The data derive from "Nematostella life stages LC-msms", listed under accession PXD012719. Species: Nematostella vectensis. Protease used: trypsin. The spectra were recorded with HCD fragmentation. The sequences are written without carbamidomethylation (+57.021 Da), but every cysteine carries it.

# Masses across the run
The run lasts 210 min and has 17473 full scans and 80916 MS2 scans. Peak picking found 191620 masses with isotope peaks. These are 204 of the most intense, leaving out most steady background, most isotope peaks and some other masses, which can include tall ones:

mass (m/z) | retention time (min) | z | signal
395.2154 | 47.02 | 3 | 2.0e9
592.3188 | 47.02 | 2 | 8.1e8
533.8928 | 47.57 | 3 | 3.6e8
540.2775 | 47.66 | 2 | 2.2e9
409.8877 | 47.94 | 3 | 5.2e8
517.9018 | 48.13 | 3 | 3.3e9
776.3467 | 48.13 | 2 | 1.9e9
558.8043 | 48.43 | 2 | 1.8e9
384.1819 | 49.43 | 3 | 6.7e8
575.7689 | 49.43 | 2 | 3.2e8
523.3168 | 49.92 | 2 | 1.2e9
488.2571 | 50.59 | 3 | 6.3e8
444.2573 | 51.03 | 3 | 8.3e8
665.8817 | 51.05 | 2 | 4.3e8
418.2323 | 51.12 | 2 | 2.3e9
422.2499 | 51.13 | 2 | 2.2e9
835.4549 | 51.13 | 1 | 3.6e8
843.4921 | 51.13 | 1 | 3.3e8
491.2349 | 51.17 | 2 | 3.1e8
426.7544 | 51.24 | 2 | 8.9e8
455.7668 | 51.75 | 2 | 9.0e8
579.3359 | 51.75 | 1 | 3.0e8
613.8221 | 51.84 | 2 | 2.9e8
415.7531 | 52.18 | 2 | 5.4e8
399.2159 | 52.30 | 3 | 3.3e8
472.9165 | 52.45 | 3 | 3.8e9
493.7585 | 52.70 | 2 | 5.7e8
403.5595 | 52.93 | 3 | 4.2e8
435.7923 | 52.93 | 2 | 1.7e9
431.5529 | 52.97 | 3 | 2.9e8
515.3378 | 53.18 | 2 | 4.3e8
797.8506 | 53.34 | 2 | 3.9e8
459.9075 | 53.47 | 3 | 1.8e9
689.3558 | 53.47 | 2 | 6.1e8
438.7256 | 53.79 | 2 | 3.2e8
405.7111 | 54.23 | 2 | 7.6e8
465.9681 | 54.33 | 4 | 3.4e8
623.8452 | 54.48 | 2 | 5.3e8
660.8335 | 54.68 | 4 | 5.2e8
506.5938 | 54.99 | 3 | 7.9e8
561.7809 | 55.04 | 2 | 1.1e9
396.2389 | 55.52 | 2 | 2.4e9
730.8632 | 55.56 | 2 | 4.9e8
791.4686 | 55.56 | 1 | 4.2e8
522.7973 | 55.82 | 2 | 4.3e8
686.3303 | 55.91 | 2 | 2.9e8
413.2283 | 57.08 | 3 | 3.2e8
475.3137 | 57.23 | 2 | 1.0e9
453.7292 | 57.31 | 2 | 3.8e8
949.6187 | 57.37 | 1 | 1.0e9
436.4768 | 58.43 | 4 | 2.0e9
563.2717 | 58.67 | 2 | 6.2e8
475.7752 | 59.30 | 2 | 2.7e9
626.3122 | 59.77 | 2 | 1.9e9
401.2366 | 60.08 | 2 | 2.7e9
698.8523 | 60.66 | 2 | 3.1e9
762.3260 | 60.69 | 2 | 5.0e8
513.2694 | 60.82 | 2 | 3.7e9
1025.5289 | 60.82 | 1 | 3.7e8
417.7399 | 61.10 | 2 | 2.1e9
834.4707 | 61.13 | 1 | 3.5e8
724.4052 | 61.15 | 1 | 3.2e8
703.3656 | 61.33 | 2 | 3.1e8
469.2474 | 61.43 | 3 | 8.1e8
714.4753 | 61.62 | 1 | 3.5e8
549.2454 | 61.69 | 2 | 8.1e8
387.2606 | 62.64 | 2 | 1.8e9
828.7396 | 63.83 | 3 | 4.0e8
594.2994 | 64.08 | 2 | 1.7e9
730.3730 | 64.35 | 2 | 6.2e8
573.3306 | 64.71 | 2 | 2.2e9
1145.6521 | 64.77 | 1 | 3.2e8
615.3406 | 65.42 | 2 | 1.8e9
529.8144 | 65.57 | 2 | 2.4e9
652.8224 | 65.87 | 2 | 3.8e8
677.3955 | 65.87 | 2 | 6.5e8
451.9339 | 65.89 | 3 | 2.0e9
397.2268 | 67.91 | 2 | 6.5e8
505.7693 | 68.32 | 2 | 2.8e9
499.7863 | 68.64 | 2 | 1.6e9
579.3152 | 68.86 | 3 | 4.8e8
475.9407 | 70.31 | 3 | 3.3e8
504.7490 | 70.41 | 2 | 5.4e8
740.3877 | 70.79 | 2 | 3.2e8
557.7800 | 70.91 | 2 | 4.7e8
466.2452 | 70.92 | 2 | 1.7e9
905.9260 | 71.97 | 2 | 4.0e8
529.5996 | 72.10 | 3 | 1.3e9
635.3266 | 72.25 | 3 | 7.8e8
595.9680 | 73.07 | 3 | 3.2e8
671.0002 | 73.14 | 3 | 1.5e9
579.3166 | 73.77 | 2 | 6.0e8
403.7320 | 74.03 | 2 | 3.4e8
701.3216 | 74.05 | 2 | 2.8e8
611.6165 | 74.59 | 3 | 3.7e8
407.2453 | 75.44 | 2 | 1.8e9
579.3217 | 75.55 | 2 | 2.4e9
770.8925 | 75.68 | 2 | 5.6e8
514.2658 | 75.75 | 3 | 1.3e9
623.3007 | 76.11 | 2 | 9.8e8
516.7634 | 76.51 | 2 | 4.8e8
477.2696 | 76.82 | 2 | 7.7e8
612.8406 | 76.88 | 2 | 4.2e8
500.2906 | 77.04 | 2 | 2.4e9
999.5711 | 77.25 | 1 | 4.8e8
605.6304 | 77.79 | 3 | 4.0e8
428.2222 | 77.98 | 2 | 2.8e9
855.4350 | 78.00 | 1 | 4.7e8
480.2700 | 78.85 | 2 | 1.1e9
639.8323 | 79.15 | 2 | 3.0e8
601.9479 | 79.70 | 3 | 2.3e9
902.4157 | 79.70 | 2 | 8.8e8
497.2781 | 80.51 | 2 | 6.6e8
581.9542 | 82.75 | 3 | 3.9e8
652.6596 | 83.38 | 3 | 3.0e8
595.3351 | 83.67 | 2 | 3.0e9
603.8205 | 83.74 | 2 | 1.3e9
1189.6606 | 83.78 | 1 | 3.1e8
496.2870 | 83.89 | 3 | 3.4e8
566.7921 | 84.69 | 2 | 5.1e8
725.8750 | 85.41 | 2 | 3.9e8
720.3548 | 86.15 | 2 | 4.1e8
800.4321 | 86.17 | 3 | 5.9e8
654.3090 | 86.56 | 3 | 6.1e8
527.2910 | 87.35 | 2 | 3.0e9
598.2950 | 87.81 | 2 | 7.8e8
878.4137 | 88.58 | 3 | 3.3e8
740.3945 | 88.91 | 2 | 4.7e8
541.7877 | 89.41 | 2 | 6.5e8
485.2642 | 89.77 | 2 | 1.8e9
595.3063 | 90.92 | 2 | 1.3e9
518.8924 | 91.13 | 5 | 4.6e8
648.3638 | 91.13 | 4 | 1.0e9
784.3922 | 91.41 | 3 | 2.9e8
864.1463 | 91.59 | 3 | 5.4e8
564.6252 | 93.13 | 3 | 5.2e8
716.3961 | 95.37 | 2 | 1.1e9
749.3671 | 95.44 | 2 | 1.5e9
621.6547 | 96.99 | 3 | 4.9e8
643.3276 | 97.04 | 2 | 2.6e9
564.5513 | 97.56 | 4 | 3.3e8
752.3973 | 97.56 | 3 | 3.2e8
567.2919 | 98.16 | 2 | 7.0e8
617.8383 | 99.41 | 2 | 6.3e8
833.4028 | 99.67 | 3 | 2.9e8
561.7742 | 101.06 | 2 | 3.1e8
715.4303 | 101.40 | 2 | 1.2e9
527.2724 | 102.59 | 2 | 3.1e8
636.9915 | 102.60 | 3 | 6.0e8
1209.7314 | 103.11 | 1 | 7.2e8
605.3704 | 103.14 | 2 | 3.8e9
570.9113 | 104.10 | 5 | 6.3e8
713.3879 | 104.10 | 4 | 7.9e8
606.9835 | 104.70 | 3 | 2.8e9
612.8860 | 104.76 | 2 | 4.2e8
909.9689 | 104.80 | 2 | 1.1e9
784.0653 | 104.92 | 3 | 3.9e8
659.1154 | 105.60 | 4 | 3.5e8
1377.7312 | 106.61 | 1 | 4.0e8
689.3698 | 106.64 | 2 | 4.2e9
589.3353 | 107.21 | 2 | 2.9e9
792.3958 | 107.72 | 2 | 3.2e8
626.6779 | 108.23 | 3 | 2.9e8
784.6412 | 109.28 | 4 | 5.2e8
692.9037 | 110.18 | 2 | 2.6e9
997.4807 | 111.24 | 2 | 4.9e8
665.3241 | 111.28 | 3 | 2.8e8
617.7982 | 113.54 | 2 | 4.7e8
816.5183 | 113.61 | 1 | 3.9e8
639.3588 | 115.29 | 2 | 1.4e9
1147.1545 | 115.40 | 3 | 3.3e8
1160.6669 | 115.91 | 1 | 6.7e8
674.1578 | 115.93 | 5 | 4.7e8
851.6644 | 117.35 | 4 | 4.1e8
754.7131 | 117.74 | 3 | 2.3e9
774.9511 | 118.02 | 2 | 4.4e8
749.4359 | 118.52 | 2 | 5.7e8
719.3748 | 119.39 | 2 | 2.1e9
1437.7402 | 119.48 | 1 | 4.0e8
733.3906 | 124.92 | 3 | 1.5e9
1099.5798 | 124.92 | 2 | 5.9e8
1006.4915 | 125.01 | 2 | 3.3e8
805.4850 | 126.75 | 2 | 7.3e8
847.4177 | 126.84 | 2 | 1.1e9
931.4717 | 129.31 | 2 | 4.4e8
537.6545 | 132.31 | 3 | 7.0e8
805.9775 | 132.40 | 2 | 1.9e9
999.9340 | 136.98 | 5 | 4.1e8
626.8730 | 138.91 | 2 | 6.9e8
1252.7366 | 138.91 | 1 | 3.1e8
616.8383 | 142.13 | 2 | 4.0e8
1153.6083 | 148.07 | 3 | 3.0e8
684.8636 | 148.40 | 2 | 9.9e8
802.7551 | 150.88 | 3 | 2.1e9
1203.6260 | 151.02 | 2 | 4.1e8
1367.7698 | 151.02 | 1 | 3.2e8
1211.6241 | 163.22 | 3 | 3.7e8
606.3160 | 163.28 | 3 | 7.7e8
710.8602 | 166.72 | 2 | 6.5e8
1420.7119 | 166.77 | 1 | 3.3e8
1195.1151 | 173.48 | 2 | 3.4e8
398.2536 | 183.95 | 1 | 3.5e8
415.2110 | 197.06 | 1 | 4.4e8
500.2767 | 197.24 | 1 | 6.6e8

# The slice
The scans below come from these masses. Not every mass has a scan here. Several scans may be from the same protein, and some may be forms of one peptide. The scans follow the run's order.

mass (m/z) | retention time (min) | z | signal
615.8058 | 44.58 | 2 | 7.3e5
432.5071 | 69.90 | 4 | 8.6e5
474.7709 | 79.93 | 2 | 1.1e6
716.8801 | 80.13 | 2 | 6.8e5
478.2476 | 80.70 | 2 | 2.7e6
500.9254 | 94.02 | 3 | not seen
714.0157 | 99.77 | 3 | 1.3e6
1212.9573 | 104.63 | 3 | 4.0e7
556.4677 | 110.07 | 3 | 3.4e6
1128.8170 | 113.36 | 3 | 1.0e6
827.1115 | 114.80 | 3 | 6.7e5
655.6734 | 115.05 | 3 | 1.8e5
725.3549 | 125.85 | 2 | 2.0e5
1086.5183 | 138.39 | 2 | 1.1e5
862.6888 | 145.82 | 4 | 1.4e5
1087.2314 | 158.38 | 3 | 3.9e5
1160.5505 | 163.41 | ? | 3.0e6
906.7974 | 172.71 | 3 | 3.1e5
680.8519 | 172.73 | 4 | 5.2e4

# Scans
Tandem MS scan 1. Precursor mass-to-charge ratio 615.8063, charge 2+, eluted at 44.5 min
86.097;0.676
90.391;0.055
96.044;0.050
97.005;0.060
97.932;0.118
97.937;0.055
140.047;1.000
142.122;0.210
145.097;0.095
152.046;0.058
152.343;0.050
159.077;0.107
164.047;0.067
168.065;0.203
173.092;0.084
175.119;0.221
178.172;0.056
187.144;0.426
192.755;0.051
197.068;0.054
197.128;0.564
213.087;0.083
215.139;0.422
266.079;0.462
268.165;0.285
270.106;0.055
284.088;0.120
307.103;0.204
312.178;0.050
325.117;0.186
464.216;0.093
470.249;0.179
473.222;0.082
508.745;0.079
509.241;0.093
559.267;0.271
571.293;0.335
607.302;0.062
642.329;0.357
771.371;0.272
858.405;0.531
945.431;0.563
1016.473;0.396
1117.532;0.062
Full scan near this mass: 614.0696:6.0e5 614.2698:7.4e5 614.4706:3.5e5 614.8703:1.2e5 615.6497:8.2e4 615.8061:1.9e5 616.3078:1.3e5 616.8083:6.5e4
Explained peaks:
y1 +R 175.12
y2 +H 312.18
y4 +SA 470.25
y5 +T 571.29
y6 +A 642.33
y7 +E 771.37
y8 +S 858.41
y9 +S 945.43
y9^2+ 473.22
y10 +A 1016.47
y10^2+ 508.75
y11 +T 1117.53
y11^2+ 559.27
b2 +IT 215.14
y9-H2O^2+ 464.22
b2-H2O 197.13
b3-H2O 268.17
a2 187.14
precursor-NH3^2+ 607.30
internal TA-CO 145.10
internal AS 159.08
internal TA 173.09
Imm-L/I 86.10
Best hit: ITASSEATSAHR
Estimated probability: 75%

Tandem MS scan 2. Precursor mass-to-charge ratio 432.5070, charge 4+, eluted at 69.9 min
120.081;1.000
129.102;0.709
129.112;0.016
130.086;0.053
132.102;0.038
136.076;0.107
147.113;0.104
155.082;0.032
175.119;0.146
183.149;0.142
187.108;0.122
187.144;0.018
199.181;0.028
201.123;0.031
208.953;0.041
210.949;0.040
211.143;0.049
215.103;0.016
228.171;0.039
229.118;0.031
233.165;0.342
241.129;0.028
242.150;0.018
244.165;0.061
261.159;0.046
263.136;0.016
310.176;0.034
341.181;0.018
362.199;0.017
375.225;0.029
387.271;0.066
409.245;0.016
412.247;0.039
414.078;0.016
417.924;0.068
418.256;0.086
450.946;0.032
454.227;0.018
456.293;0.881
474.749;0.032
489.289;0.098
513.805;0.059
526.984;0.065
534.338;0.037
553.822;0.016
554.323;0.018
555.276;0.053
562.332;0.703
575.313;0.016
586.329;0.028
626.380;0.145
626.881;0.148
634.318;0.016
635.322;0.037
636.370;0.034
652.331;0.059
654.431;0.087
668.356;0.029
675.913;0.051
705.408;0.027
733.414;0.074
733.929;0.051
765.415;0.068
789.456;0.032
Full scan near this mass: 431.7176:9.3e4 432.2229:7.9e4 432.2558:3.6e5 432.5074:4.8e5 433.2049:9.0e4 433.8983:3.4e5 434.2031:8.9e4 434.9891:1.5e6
Explained peaks: no ion series assigned
Best hit: unidentified

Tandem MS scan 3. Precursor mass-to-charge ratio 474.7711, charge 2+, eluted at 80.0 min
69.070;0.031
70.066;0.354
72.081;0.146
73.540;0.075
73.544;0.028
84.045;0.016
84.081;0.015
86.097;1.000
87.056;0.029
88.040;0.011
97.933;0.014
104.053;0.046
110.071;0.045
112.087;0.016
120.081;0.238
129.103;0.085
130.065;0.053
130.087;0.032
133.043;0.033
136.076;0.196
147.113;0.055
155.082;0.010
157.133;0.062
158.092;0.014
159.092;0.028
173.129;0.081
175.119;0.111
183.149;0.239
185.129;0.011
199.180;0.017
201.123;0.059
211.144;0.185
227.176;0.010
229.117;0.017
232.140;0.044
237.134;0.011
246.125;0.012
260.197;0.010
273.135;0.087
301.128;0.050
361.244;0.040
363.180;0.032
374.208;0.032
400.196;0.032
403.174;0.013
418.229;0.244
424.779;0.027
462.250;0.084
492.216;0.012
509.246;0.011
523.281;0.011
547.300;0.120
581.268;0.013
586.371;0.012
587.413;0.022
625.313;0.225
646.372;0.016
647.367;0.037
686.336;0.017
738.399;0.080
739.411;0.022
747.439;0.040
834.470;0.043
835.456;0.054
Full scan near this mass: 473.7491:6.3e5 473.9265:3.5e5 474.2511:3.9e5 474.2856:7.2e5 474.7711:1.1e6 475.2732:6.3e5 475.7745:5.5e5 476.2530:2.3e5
Explained peaks:
y1 +R 175.12
y2 +G 232.14
y3 +M 363.18
y4 +V 462.25
y5 +Y 625.31
y6 +L 738.40
y7 +P 835.46
y7^2+ 418.23
b2 +IP 211.14
y1-NH3 158.09
a2 183.15
internal PLY 374.21
Imm-P 70.07
Imm-V 72.08
Imm-L/I 86.10
Imm-M 104.05
Imm-R-NH3 112.09
Imm-Y 136.08
Best hit: IPLYVMGR
Estimated probability: 99%
Source protein: Cholesterol side-chain cleavage enzyme, mitochondrial (NEMVEDRAFT_v1g176042, A7T0U6)

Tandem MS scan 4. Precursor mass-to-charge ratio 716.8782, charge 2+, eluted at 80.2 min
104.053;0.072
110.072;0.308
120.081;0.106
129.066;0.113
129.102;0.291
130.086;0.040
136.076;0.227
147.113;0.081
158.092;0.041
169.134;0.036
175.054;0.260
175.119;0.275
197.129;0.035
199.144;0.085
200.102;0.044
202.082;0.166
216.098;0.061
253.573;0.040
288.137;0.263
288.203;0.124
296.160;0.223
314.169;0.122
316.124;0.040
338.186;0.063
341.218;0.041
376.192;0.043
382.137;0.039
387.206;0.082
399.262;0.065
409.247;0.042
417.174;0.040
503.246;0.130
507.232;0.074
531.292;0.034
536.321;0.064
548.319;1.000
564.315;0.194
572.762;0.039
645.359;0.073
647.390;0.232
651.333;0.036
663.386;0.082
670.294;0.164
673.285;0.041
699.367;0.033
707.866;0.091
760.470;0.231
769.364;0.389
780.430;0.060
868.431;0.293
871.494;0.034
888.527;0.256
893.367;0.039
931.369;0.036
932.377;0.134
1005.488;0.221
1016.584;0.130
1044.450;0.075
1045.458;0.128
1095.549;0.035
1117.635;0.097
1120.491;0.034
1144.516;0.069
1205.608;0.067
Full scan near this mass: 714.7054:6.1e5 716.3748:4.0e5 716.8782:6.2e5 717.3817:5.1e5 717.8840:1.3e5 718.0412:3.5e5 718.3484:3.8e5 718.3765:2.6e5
Explained peaks:
y1 +R 175.12
y2 +L 288.20
y4 +PY 548.32
y5 +V 647.39
y6 +L 760.47
y7 +Q 888.53
y8 +Q 1016.58
y9 +T 1117.64
b2 +SN 202.08
b3 +N 316.12
b4 +T 417.17
b6 +QQ 673.29
y1-NH3 158.09
y4-NH3 531.29
y7-NH3 871.49
internal VP-CO 169.13
internal VP 197.13
internal NT 216.10
internal QLV 341.22
Imm-Y 136.08
Best hit: SNNTQQLVPYLR
Estimated probability: 99%
Source protein: Importin 9 (NEMVEDRAFT_v1g106835, A7S6X2)

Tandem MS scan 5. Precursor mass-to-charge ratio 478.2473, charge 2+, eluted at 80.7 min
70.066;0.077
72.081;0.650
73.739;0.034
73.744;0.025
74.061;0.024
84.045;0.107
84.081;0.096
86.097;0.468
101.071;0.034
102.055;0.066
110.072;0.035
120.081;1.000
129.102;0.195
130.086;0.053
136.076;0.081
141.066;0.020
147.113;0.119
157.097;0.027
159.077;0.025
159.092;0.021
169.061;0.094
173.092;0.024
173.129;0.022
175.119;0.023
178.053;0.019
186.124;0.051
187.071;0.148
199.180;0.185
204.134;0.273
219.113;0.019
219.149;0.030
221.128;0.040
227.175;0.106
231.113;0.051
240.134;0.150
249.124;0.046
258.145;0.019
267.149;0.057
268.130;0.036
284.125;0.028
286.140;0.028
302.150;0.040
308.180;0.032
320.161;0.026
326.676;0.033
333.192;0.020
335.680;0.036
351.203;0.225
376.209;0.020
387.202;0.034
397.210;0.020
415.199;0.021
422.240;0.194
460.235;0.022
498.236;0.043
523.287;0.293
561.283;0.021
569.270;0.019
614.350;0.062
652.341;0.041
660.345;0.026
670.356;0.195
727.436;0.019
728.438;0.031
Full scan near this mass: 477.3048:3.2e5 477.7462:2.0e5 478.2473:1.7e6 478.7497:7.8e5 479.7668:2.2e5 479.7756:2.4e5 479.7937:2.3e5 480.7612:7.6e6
Explained peaks:
y1 +K 147.11
y2 +G 204.13
y3 +F 351.20
y4 +A 422.24
y5 +T 523.29
y6 +F 670.36
y6^2+ 335.68
b2 +EG 187.07
b3 +V 286.14
y1-H2O 129.10
y1-NH3 130.09
y2-H2O 186.12
y3-H2O 333.19
y6-H2O 652.34
y6-H2O^2+ 326.68
y7-H2O^2+ 376.21
b2-H2O 169.06
b3-H2O 268.13
b4-H2O 415.20
a1 102.06
a2 159.08
a3 258.15
internal GV 157.10
internal TA 173.09
internal AF 219.11
internal FT-CO 221.13
internal FT-H2O 231.11
internal FT 249.12
internal FTA-H2O 302.15
internal FTA 320.16
Imm-V 72.08
Imm-T 74.06
Imm-E-H2O 84.05
Imm-K-NH3 84.08
Imm-F 120.08
Best hit: EGVFTAFGK
Estimated probability: 99%
Source protein: Allantoate amidinohydrolase (NEMVEDRAFT_v1g235970, A7SUH3)

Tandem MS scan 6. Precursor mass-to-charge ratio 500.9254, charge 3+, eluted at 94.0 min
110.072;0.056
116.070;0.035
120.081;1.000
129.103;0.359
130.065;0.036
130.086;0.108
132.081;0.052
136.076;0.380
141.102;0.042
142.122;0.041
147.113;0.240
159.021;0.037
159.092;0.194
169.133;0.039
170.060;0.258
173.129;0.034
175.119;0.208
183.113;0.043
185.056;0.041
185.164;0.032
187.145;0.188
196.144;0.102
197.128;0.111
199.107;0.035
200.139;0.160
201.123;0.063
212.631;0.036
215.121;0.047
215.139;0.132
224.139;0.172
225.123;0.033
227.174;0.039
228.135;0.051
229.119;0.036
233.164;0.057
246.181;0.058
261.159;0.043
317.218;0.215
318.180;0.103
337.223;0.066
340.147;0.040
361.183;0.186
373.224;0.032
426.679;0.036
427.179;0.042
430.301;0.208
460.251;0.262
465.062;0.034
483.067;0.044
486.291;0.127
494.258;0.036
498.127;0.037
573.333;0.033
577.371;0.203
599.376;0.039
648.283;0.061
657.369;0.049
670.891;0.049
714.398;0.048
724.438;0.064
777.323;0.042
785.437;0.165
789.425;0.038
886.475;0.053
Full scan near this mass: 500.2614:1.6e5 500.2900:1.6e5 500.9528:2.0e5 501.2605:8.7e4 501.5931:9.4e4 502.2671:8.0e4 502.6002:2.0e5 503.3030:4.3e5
Explained peaks:
y1 +K 147.11
y3 +GL 317.22
y4 +I 430.30
y5 +F 577.37
y6 +F 724.44
b3 +KIM 373.22
b5 +CD 648.28
b6 +E 777.32
y1-H2O 129.10
y1-NH3 130.09
internal FIG 318.18
Imm-F 120.08
Best hit: KIMCDEFFIGLK
Estimated probability: 99%
Source protein: Poly(A) polymerase (NEMVEDRAFT_v1g176602, A7T589)

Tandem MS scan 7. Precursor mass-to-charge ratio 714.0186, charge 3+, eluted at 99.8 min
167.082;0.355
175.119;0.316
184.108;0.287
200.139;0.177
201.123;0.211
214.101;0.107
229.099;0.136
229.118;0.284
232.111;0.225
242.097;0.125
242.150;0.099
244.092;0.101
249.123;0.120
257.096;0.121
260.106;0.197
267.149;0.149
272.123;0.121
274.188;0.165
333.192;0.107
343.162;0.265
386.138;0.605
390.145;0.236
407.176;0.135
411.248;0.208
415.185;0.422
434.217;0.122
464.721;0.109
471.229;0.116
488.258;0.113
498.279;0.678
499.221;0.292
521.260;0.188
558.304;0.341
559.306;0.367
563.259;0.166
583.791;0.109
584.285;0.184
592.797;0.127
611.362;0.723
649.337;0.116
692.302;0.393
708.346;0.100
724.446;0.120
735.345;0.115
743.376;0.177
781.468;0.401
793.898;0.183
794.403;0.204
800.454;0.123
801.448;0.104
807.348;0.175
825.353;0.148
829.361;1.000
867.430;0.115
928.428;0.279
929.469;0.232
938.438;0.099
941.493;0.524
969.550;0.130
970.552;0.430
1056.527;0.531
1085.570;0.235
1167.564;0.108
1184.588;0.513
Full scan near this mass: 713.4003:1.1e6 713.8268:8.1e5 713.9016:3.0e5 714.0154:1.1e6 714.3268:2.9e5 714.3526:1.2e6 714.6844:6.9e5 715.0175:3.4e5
Explained peaks:
y1 +R 175.12
y2 +V 274.19
y3 +H 411.25
y4 +S 498.28
y5 +I 611.36
y6 +I 724.45
y7 +G 781.47
y8 +C 941.49
y9 +D 1056.53
y10 +Q 1184.59
y10^2+ 592.80
y11^2+ +I 649.34
y13^2+ +ST 743.38
y14^2+ +T 793.90
y15^2+ +F 867.43
b2 +QM 260.11
b3 +F 407.18
y10-NH3 1167.56
y10-H2O^2+ 583.79
y10-NH3^2+ 584.29
b2-H2O 242.10
b3-NH3 390.15
b7-H2O 825.35
b8-H2O 938.44
a2 232.11
precursor-NH3^3+ 708.35
internal IS 201.12
internal IQ 242.15
internal QD 244.09
internal FT 249.12
y14^2+ 13C 794.40
Best hit: QMFFTSTIQDCGIISHVR
Estimated probability: 99%
Source protein: Allantoate amidinohydrolase (NEMVEDRAFT_v1g235970, A7SUH3)

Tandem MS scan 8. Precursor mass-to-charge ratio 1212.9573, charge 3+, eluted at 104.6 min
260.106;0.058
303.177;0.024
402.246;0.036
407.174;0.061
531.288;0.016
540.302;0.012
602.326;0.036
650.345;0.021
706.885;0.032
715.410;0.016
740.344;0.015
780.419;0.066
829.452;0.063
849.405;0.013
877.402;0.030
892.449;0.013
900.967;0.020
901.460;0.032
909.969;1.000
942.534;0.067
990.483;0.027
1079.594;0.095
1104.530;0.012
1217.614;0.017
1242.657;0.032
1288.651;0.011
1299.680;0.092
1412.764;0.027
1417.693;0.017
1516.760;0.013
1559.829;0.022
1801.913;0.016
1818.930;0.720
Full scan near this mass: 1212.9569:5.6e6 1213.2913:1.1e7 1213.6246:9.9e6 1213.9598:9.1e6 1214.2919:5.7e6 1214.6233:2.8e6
Explained peaks:
y2 +QR 303.18
y3 +V 402.25
Best hit: VRGEERPLSIMEGIELRGGCSGGFISFEAVVQR selected as M+1
Estimated probability: 35%

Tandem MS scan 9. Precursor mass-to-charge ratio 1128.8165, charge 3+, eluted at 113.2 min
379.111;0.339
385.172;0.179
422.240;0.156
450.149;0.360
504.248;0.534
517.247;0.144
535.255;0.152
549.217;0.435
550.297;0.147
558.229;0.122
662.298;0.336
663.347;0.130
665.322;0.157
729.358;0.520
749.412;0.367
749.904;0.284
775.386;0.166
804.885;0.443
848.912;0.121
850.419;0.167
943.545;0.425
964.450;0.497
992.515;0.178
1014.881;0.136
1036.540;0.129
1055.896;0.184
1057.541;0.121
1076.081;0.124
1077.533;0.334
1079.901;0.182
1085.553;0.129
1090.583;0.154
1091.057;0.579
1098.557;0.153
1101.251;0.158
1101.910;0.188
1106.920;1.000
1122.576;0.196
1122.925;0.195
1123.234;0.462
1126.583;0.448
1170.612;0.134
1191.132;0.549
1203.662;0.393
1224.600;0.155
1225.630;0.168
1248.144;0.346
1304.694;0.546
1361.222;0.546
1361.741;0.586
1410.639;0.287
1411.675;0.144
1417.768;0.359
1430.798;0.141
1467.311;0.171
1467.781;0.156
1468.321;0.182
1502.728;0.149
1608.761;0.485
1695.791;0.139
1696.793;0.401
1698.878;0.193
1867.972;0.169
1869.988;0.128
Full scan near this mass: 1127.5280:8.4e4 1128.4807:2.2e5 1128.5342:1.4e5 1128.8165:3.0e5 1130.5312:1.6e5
Explained peaks: no ion series assigned
Best hit: unknown

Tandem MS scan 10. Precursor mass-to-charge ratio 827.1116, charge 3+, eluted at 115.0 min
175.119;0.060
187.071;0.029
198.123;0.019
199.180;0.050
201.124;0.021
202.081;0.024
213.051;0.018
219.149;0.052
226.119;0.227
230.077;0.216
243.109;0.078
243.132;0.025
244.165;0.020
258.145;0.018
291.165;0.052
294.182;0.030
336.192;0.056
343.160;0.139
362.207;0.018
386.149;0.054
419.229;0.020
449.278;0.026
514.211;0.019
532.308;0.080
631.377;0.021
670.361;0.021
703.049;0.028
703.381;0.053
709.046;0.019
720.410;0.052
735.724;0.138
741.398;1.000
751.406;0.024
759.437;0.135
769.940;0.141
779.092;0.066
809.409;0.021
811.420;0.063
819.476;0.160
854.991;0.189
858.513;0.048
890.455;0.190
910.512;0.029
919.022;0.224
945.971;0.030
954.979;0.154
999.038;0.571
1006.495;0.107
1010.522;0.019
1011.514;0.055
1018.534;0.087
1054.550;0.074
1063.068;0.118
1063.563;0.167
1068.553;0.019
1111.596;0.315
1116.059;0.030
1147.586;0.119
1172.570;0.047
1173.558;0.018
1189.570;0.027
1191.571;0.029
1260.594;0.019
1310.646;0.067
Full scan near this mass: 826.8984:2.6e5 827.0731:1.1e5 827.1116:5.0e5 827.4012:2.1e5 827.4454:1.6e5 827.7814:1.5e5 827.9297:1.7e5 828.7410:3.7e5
Explained peaks:
y1 +R 175.12
y13^2+ 720.41
y14^2+ +V 769.94
y15^2+ +V 819.48
y16^2+ +A 854.99
y17^2+ +Q 919.02
y18^2+ +C 999.04
y19^2+ +Q 1063.07
y20^2+ +P 1111.60
y20^3+ 741.40
y21^3+ +L 779.09
b3 +SGL 258.15
y17-NH3^2+ 910.51
y19-NH3^2+ 1054.55
internal ENV 343.16
internal PQC 386.15
internal PQCQ 514.21
y19^2+ 13C 1063.56
Best hit: SGLPQCQAVVNLAGENVLNALRR
Estimated probability: 90%
Source protein: Epimerase family protein SDR39U1 (NEMVEDRAFT_v1g161857, A7RRE4)

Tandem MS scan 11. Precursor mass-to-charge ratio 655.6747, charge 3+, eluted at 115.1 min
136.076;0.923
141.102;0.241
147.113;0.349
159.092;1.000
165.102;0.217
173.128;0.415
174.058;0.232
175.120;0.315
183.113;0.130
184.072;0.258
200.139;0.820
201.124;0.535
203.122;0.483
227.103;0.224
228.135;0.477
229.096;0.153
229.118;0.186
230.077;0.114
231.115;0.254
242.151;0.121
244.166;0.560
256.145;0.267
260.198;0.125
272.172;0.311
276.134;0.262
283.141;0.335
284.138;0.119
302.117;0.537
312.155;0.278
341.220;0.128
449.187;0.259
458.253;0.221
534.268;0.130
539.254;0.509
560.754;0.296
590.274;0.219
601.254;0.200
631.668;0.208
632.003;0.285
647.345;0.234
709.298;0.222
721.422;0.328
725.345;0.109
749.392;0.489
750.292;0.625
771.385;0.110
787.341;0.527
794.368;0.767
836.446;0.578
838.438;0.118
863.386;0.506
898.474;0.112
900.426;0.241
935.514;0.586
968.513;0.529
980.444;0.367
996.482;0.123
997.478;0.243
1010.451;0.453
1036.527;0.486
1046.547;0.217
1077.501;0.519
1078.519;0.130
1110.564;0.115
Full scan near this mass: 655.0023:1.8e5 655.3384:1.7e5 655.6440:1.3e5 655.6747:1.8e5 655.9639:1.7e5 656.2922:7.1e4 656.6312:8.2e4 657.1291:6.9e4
Explained peaks:
y1 +K 147.11
y2 +P 244.17
y12^2+ 749.39
y15^2+ +NAL 898.47
y16^3+ +P 631.67
b3 +APN 283.14
a2 141.10
Imm-W 159.09
y16^3+ 13C 632.00
Best hit: APNALPEVLKDWEWAPK selected as M+1
Estimated probability: 20%
Other possibilities: APN[Deamidated]ALPEVLKDWEWAPK, 10%
The extra dalton could be deamidation or an isotope peak.
Source protein: Uncharacterized protein (NEMVEDRAFT_v1g238016, A7RG57), if the peptide is right

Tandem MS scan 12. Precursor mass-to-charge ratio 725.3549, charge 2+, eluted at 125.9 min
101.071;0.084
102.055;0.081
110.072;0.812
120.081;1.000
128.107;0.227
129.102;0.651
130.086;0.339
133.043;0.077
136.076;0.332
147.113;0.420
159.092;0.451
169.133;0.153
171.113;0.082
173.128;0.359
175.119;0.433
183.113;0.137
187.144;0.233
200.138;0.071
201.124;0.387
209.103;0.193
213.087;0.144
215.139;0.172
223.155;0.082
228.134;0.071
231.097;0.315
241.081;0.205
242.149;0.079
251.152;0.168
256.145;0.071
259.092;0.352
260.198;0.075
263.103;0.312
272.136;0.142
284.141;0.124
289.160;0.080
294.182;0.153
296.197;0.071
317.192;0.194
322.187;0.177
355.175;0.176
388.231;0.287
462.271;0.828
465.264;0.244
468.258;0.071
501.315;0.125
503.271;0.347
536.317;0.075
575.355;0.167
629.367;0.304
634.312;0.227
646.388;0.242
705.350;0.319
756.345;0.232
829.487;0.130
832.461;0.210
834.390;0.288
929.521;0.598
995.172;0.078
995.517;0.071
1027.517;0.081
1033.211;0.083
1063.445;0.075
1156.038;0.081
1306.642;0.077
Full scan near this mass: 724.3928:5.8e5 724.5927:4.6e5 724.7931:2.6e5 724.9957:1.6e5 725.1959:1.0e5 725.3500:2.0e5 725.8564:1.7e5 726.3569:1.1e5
Explained peaks:
y1 +K 147.11
y2 +F 294.18
y4 +PA 462.27
y5 +L 575.36
y6 +A 646.39
y7 +W 832.46
y8 +P 929.52
y8^2+ 465.26
b2 +EE 259.09
y1-H2O 129.10
y1-NH3 130.09
y6-NH3 629.37
y9-NH3 1027.52
b2-H2O 241.08
a1 102.06
a2 231.10
internal DP 213.09
internal PW-CO 256.15
internal FD 263.10
internal PW 284.14
internal PWA 355.18
internal PWAL 468.26
Imm-F 120.08
Imm-W 159.09
Best hit: EEFDPWALPAFK
Estimated probability: 99%
Source protein: Uncharacterized protein (NEMVEDRAFT_v1g238016, A7RG57)

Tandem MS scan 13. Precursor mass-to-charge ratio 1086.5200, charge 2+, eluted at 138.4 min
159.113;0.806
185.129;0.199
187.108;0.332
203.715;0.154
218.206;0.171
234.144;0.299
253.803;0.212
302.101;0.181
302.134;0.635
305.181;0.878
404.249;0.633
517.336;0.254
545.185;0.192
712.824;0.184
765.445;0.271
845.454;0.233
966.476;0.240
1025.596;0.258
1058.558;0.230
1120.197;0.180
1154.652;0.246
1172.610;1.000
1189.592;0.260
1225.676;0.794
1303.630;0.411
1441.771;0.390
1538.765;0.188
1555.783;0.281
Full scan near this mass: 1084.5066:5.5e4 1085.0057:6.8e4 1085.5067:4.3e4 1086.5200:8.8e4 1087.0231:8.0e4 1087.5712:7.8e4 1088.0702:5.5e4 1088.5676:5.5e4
Explained peaks:
y2 +SK 234.14
y3 +A 305.18
y4 +V 404.25
y5 +L 517.34
y7 +TF 765.45
y9 +FL 1025.60
y10 +E 1154.65
y11 +A 1225.68
y13 +SE 1441.77
y14 +N 1555.78
b2 +SV 187.11
b3 +D 302.13
y14-NH3 1538.77
a2 159.11
Best hit: SVDADENSEAEFLTFLVASK
Estimated probability: 99%
Source protein: Cholesterol side-chain cleavage enzyme, mitochondrial (NEMVEDRAFT_v1g176042, A7T0U6)

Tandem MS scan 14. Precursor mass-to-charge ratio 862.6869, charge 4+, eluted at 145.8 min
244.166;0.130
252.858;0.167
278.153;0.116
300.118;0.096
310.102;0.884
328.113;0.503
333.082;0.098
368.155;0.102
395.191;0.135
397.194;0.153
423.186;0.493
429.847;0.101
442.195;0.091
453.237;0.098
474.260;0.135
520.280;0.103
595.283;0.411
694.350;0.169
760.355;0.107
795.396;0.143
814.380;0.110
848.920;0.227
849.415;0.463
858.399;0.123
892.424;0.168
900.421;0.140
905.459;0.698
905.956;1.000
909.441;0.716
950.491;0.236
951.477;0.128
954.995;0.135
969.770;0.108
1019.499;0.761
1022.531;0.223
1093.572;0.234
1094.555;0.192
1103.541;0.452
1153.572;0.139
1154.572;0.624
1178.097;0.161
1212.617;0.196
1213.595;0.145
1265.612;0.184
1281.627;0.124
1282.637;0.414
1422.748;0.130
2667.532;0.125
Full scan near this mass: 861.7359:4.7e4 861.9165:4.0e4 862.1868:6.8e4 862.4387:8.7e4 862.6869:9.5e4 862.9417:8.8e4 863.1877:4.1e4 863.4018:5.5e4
Explained peaks:
y5 595.28
y6 +V 694.35
y7 +T 795.40
y8 +N 909.44
y9 +I 1022.53
y10 +A 1093.57
b7 814.38
b15^2+ 848.92
b16^2+ +I 905.46
b18^2+ +PM 1019.50
b20^2+ +PA 1103.54
b22^2+ +FA 1212.62
y8-NH3 892.42
b20-H2O^2+ 1094.56
internal TEH 368.16
b15^2+ 13C 849.42
b16^2+ 13C 905.96
Best hit: DFTEHLAGAMWRPAIIPMPAFAINTVFGSER selected as M+2
Estimated probability: 90%
Source protein: Epimerase family protein SDR39U1 (NEMVEDRAFT_v1g161857, A7RRE4)

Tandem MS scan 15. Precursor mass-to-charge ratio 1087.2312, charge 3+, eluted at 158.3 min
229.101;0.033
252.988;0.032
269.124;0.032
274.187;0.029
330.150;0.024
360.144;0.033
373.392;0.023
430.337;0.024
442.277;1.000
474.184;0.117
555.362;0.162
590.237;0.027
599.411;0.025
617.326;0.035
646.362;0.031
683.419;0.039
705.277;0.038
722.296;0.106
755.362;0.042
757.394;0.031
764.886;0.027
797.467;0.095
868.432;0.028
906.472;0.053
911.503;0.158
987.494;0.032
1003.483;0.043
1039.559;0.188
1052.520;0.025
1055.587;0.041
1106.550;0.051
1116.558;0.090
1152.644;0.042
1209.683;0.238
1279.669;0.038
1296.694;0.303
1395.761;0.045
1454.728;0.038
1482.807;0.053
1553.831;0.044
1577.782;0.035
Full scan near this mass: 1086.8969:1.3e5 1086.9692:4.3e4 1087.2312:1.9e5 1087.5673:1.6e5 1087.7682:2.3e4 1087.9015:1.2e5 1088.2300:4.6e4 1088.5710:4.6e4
Explained peaks:
y2 +VR 274.19
y4 +PA 442.28
y5 +L 555.36
y6 +Q 683.42
y7 +N 797.47
y8 +N 911.50
y9 +Q 1039.56
y10 +L 1152.64
y11 +G 1209.68
y12 +S 1296.69
y13 +V 1395.76
y14 +S 1482.81
y15 +A 1553.83
b6 722.30
b9 +PAL 1003.48
b10 +L 1116.56
b14 1577.78
y12-NH3 1279.67
b5-H2O 590.24
b6-NH3 705.28
internal PM 229.10
internal TPM 330.15
internal PMMN 474.18
Best hit: FTPMMNPALLNSFLQASVSGLQNNQLPAVR selected as M+1
Estimated probability: 98%
Source protein: Importin 9 (NEMVEDRAFT_v1g106835, A7S6X2)

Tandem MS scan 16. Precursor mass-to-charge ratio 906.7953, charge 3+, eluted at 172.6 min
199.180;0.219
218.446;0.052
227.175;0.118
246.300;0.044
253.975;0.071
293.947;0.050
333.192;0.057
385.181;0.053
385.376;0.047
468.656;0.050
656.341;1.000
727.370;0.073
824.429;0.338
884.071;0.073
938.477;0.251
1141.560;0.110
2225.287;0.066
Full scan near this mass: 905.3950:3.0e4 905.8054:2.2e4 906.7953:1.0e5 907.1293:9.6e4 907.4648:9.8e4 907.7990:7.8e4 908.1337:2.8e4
Explained peaks:
y2 +WK 333.19
y5 +PPE 656.34
y6 +A 727.37
y7 +P 824.43
y8 +N 938.48
b2 +IL 227.18
b10 1141.56
a2 199.18
Best hit: ILFATDDFFAVAENLLNPAPPEWK
Estimated probability: 90%
Source protein: Allantoate amidinohydrolase (NEMVEDRAFT_v1g235970, A7SUH3)

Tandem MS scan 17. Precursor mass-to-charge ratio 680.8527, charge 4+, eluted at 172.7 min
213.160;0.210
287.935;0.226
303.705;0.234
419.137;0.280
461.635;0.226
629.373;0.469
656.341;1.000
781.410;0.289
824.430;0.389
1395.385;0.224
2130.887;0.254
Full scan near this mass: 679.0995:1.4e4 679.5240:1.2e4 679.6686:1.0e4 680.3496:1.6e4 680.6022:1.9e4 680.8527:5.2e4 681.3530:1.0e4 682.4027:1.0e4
Explained peaks:
y5 656.34
y7 +PA 824.43
Best hit: ILFATDDFFAVAENLLNPAPPEWK selected as M+2
Estimated probability: 60%
Source protein: Allantoate amidinohydrolase (NEMVEDRAFT_v1g235970, A7SUH3), if the peptide is right

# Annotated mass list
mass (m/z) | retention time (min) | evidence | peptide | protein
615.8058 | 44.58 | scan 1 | ITASSEATSAHR (uncertain) | -
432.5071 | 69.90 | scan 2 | unassigned | -
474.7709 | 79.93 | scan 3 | IPLYVMGR | Cholesterol side-chain cleavage enzyme, mitochondrial (A7T0U6)
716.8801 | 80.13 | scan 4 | SNNTQQLVPYLR | Importin 9 (A7S6X2)
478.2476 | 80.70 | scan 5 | EGVFTAFGK | Allantoate amidinohydrolase (A7SUH3)
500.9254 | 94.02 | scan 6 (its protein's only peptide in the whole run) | KIMCDEFFIGLK | Poly(A) polymerase (A7T589) (rests on one peptide)
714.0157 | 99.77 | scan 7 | QMFFTSTIQDCGIISHVR | Allantoate amidinohydrolase (A7SUH3)
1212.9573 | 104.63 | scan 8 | VRGEERPLSIMEGIELRGGCSGGFISFEAVVQR selected as M+1 (only a guess) | -
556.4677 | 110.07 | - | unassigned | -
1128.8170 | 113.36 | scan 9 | unassigned | -
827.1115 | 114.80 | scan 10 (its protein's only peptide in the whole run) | SGLPQCQAVVNLAGENVLNALRR | Epimerase family protein SDR39U1 (A7RRE4) (rests on one peptide)
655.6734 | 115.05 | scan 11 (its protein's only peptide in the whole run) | APNALPEVLKDWEWAPK selected as M+1 (only a guess) | Uncharacterized protein (A7RG57), if the peptide is right (rests on one peptide)
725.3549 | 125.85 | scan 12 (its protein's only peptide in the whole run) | EEFDPWALPAFK | Uncharacterized protein (A7RG57) (rests on one peptide)
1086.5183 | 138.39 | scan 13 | SVDADENSEAEFLTFLVASK | Cholesterol side-chain cleavage enzyme, mitochondrial (A7T0U6)
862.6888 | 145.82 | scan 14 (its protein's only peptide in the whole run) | DFTEHLAGAMWRPAIIPMPAFAINTVFGSER selected as M+2 | Epimerase family protein SDR39U1 (A7RRE4) (rests on one peptide)
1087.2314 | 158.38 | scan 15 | FTPMMNPALLNSFLQASVSGLQNNQLPAVR selected as M+1 | Importin 9 (A7S6X2)
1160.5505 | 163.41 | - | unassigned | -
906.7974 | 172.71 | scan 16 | ILFATDDFFAVAENLLNPAPPEWK | Allantoate amidinohydrolase (A7SUH3)
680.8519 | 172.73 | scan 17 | ILFATDDFFAVAENLLNPAPPEWK selected as M+2 (uncertain) | Allantoate amidinohydrolase (A7SUH3), if the peptide is right

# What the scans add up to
- Scans 3 and 13: 2 peptides of Cholesterol side-chain cleavage enzyme, mitochondrial (NEMVEDRAFT_v1g176042, A7T0U6). These scans cover residues 219-238 and 346-353 of its 445 residues.
- Scans 4 and 15: 2 peptides of Importin 9 (NEMVEDRAFT_v1g106835, A7S6X2). These scans cover residues 381-410 and 427-438 of its 942 residues.
- Scans 5, 7 and 16: 3 peptides of Allantoate amidinohydrolase (NEMVEDRAFT_v1g235970, A7SUH3). These scans cover residues 36-68 and 352-369 of its 403 residues. Scan 17 may belong here too.
- Scans 10 and 14: 2 peptides of Epimerase family protein SDR39U1 (NEMVEDRAFT_v1g161857, A7RRE4). These scans cover residues 80-102 and 261-291 of its 327 residues.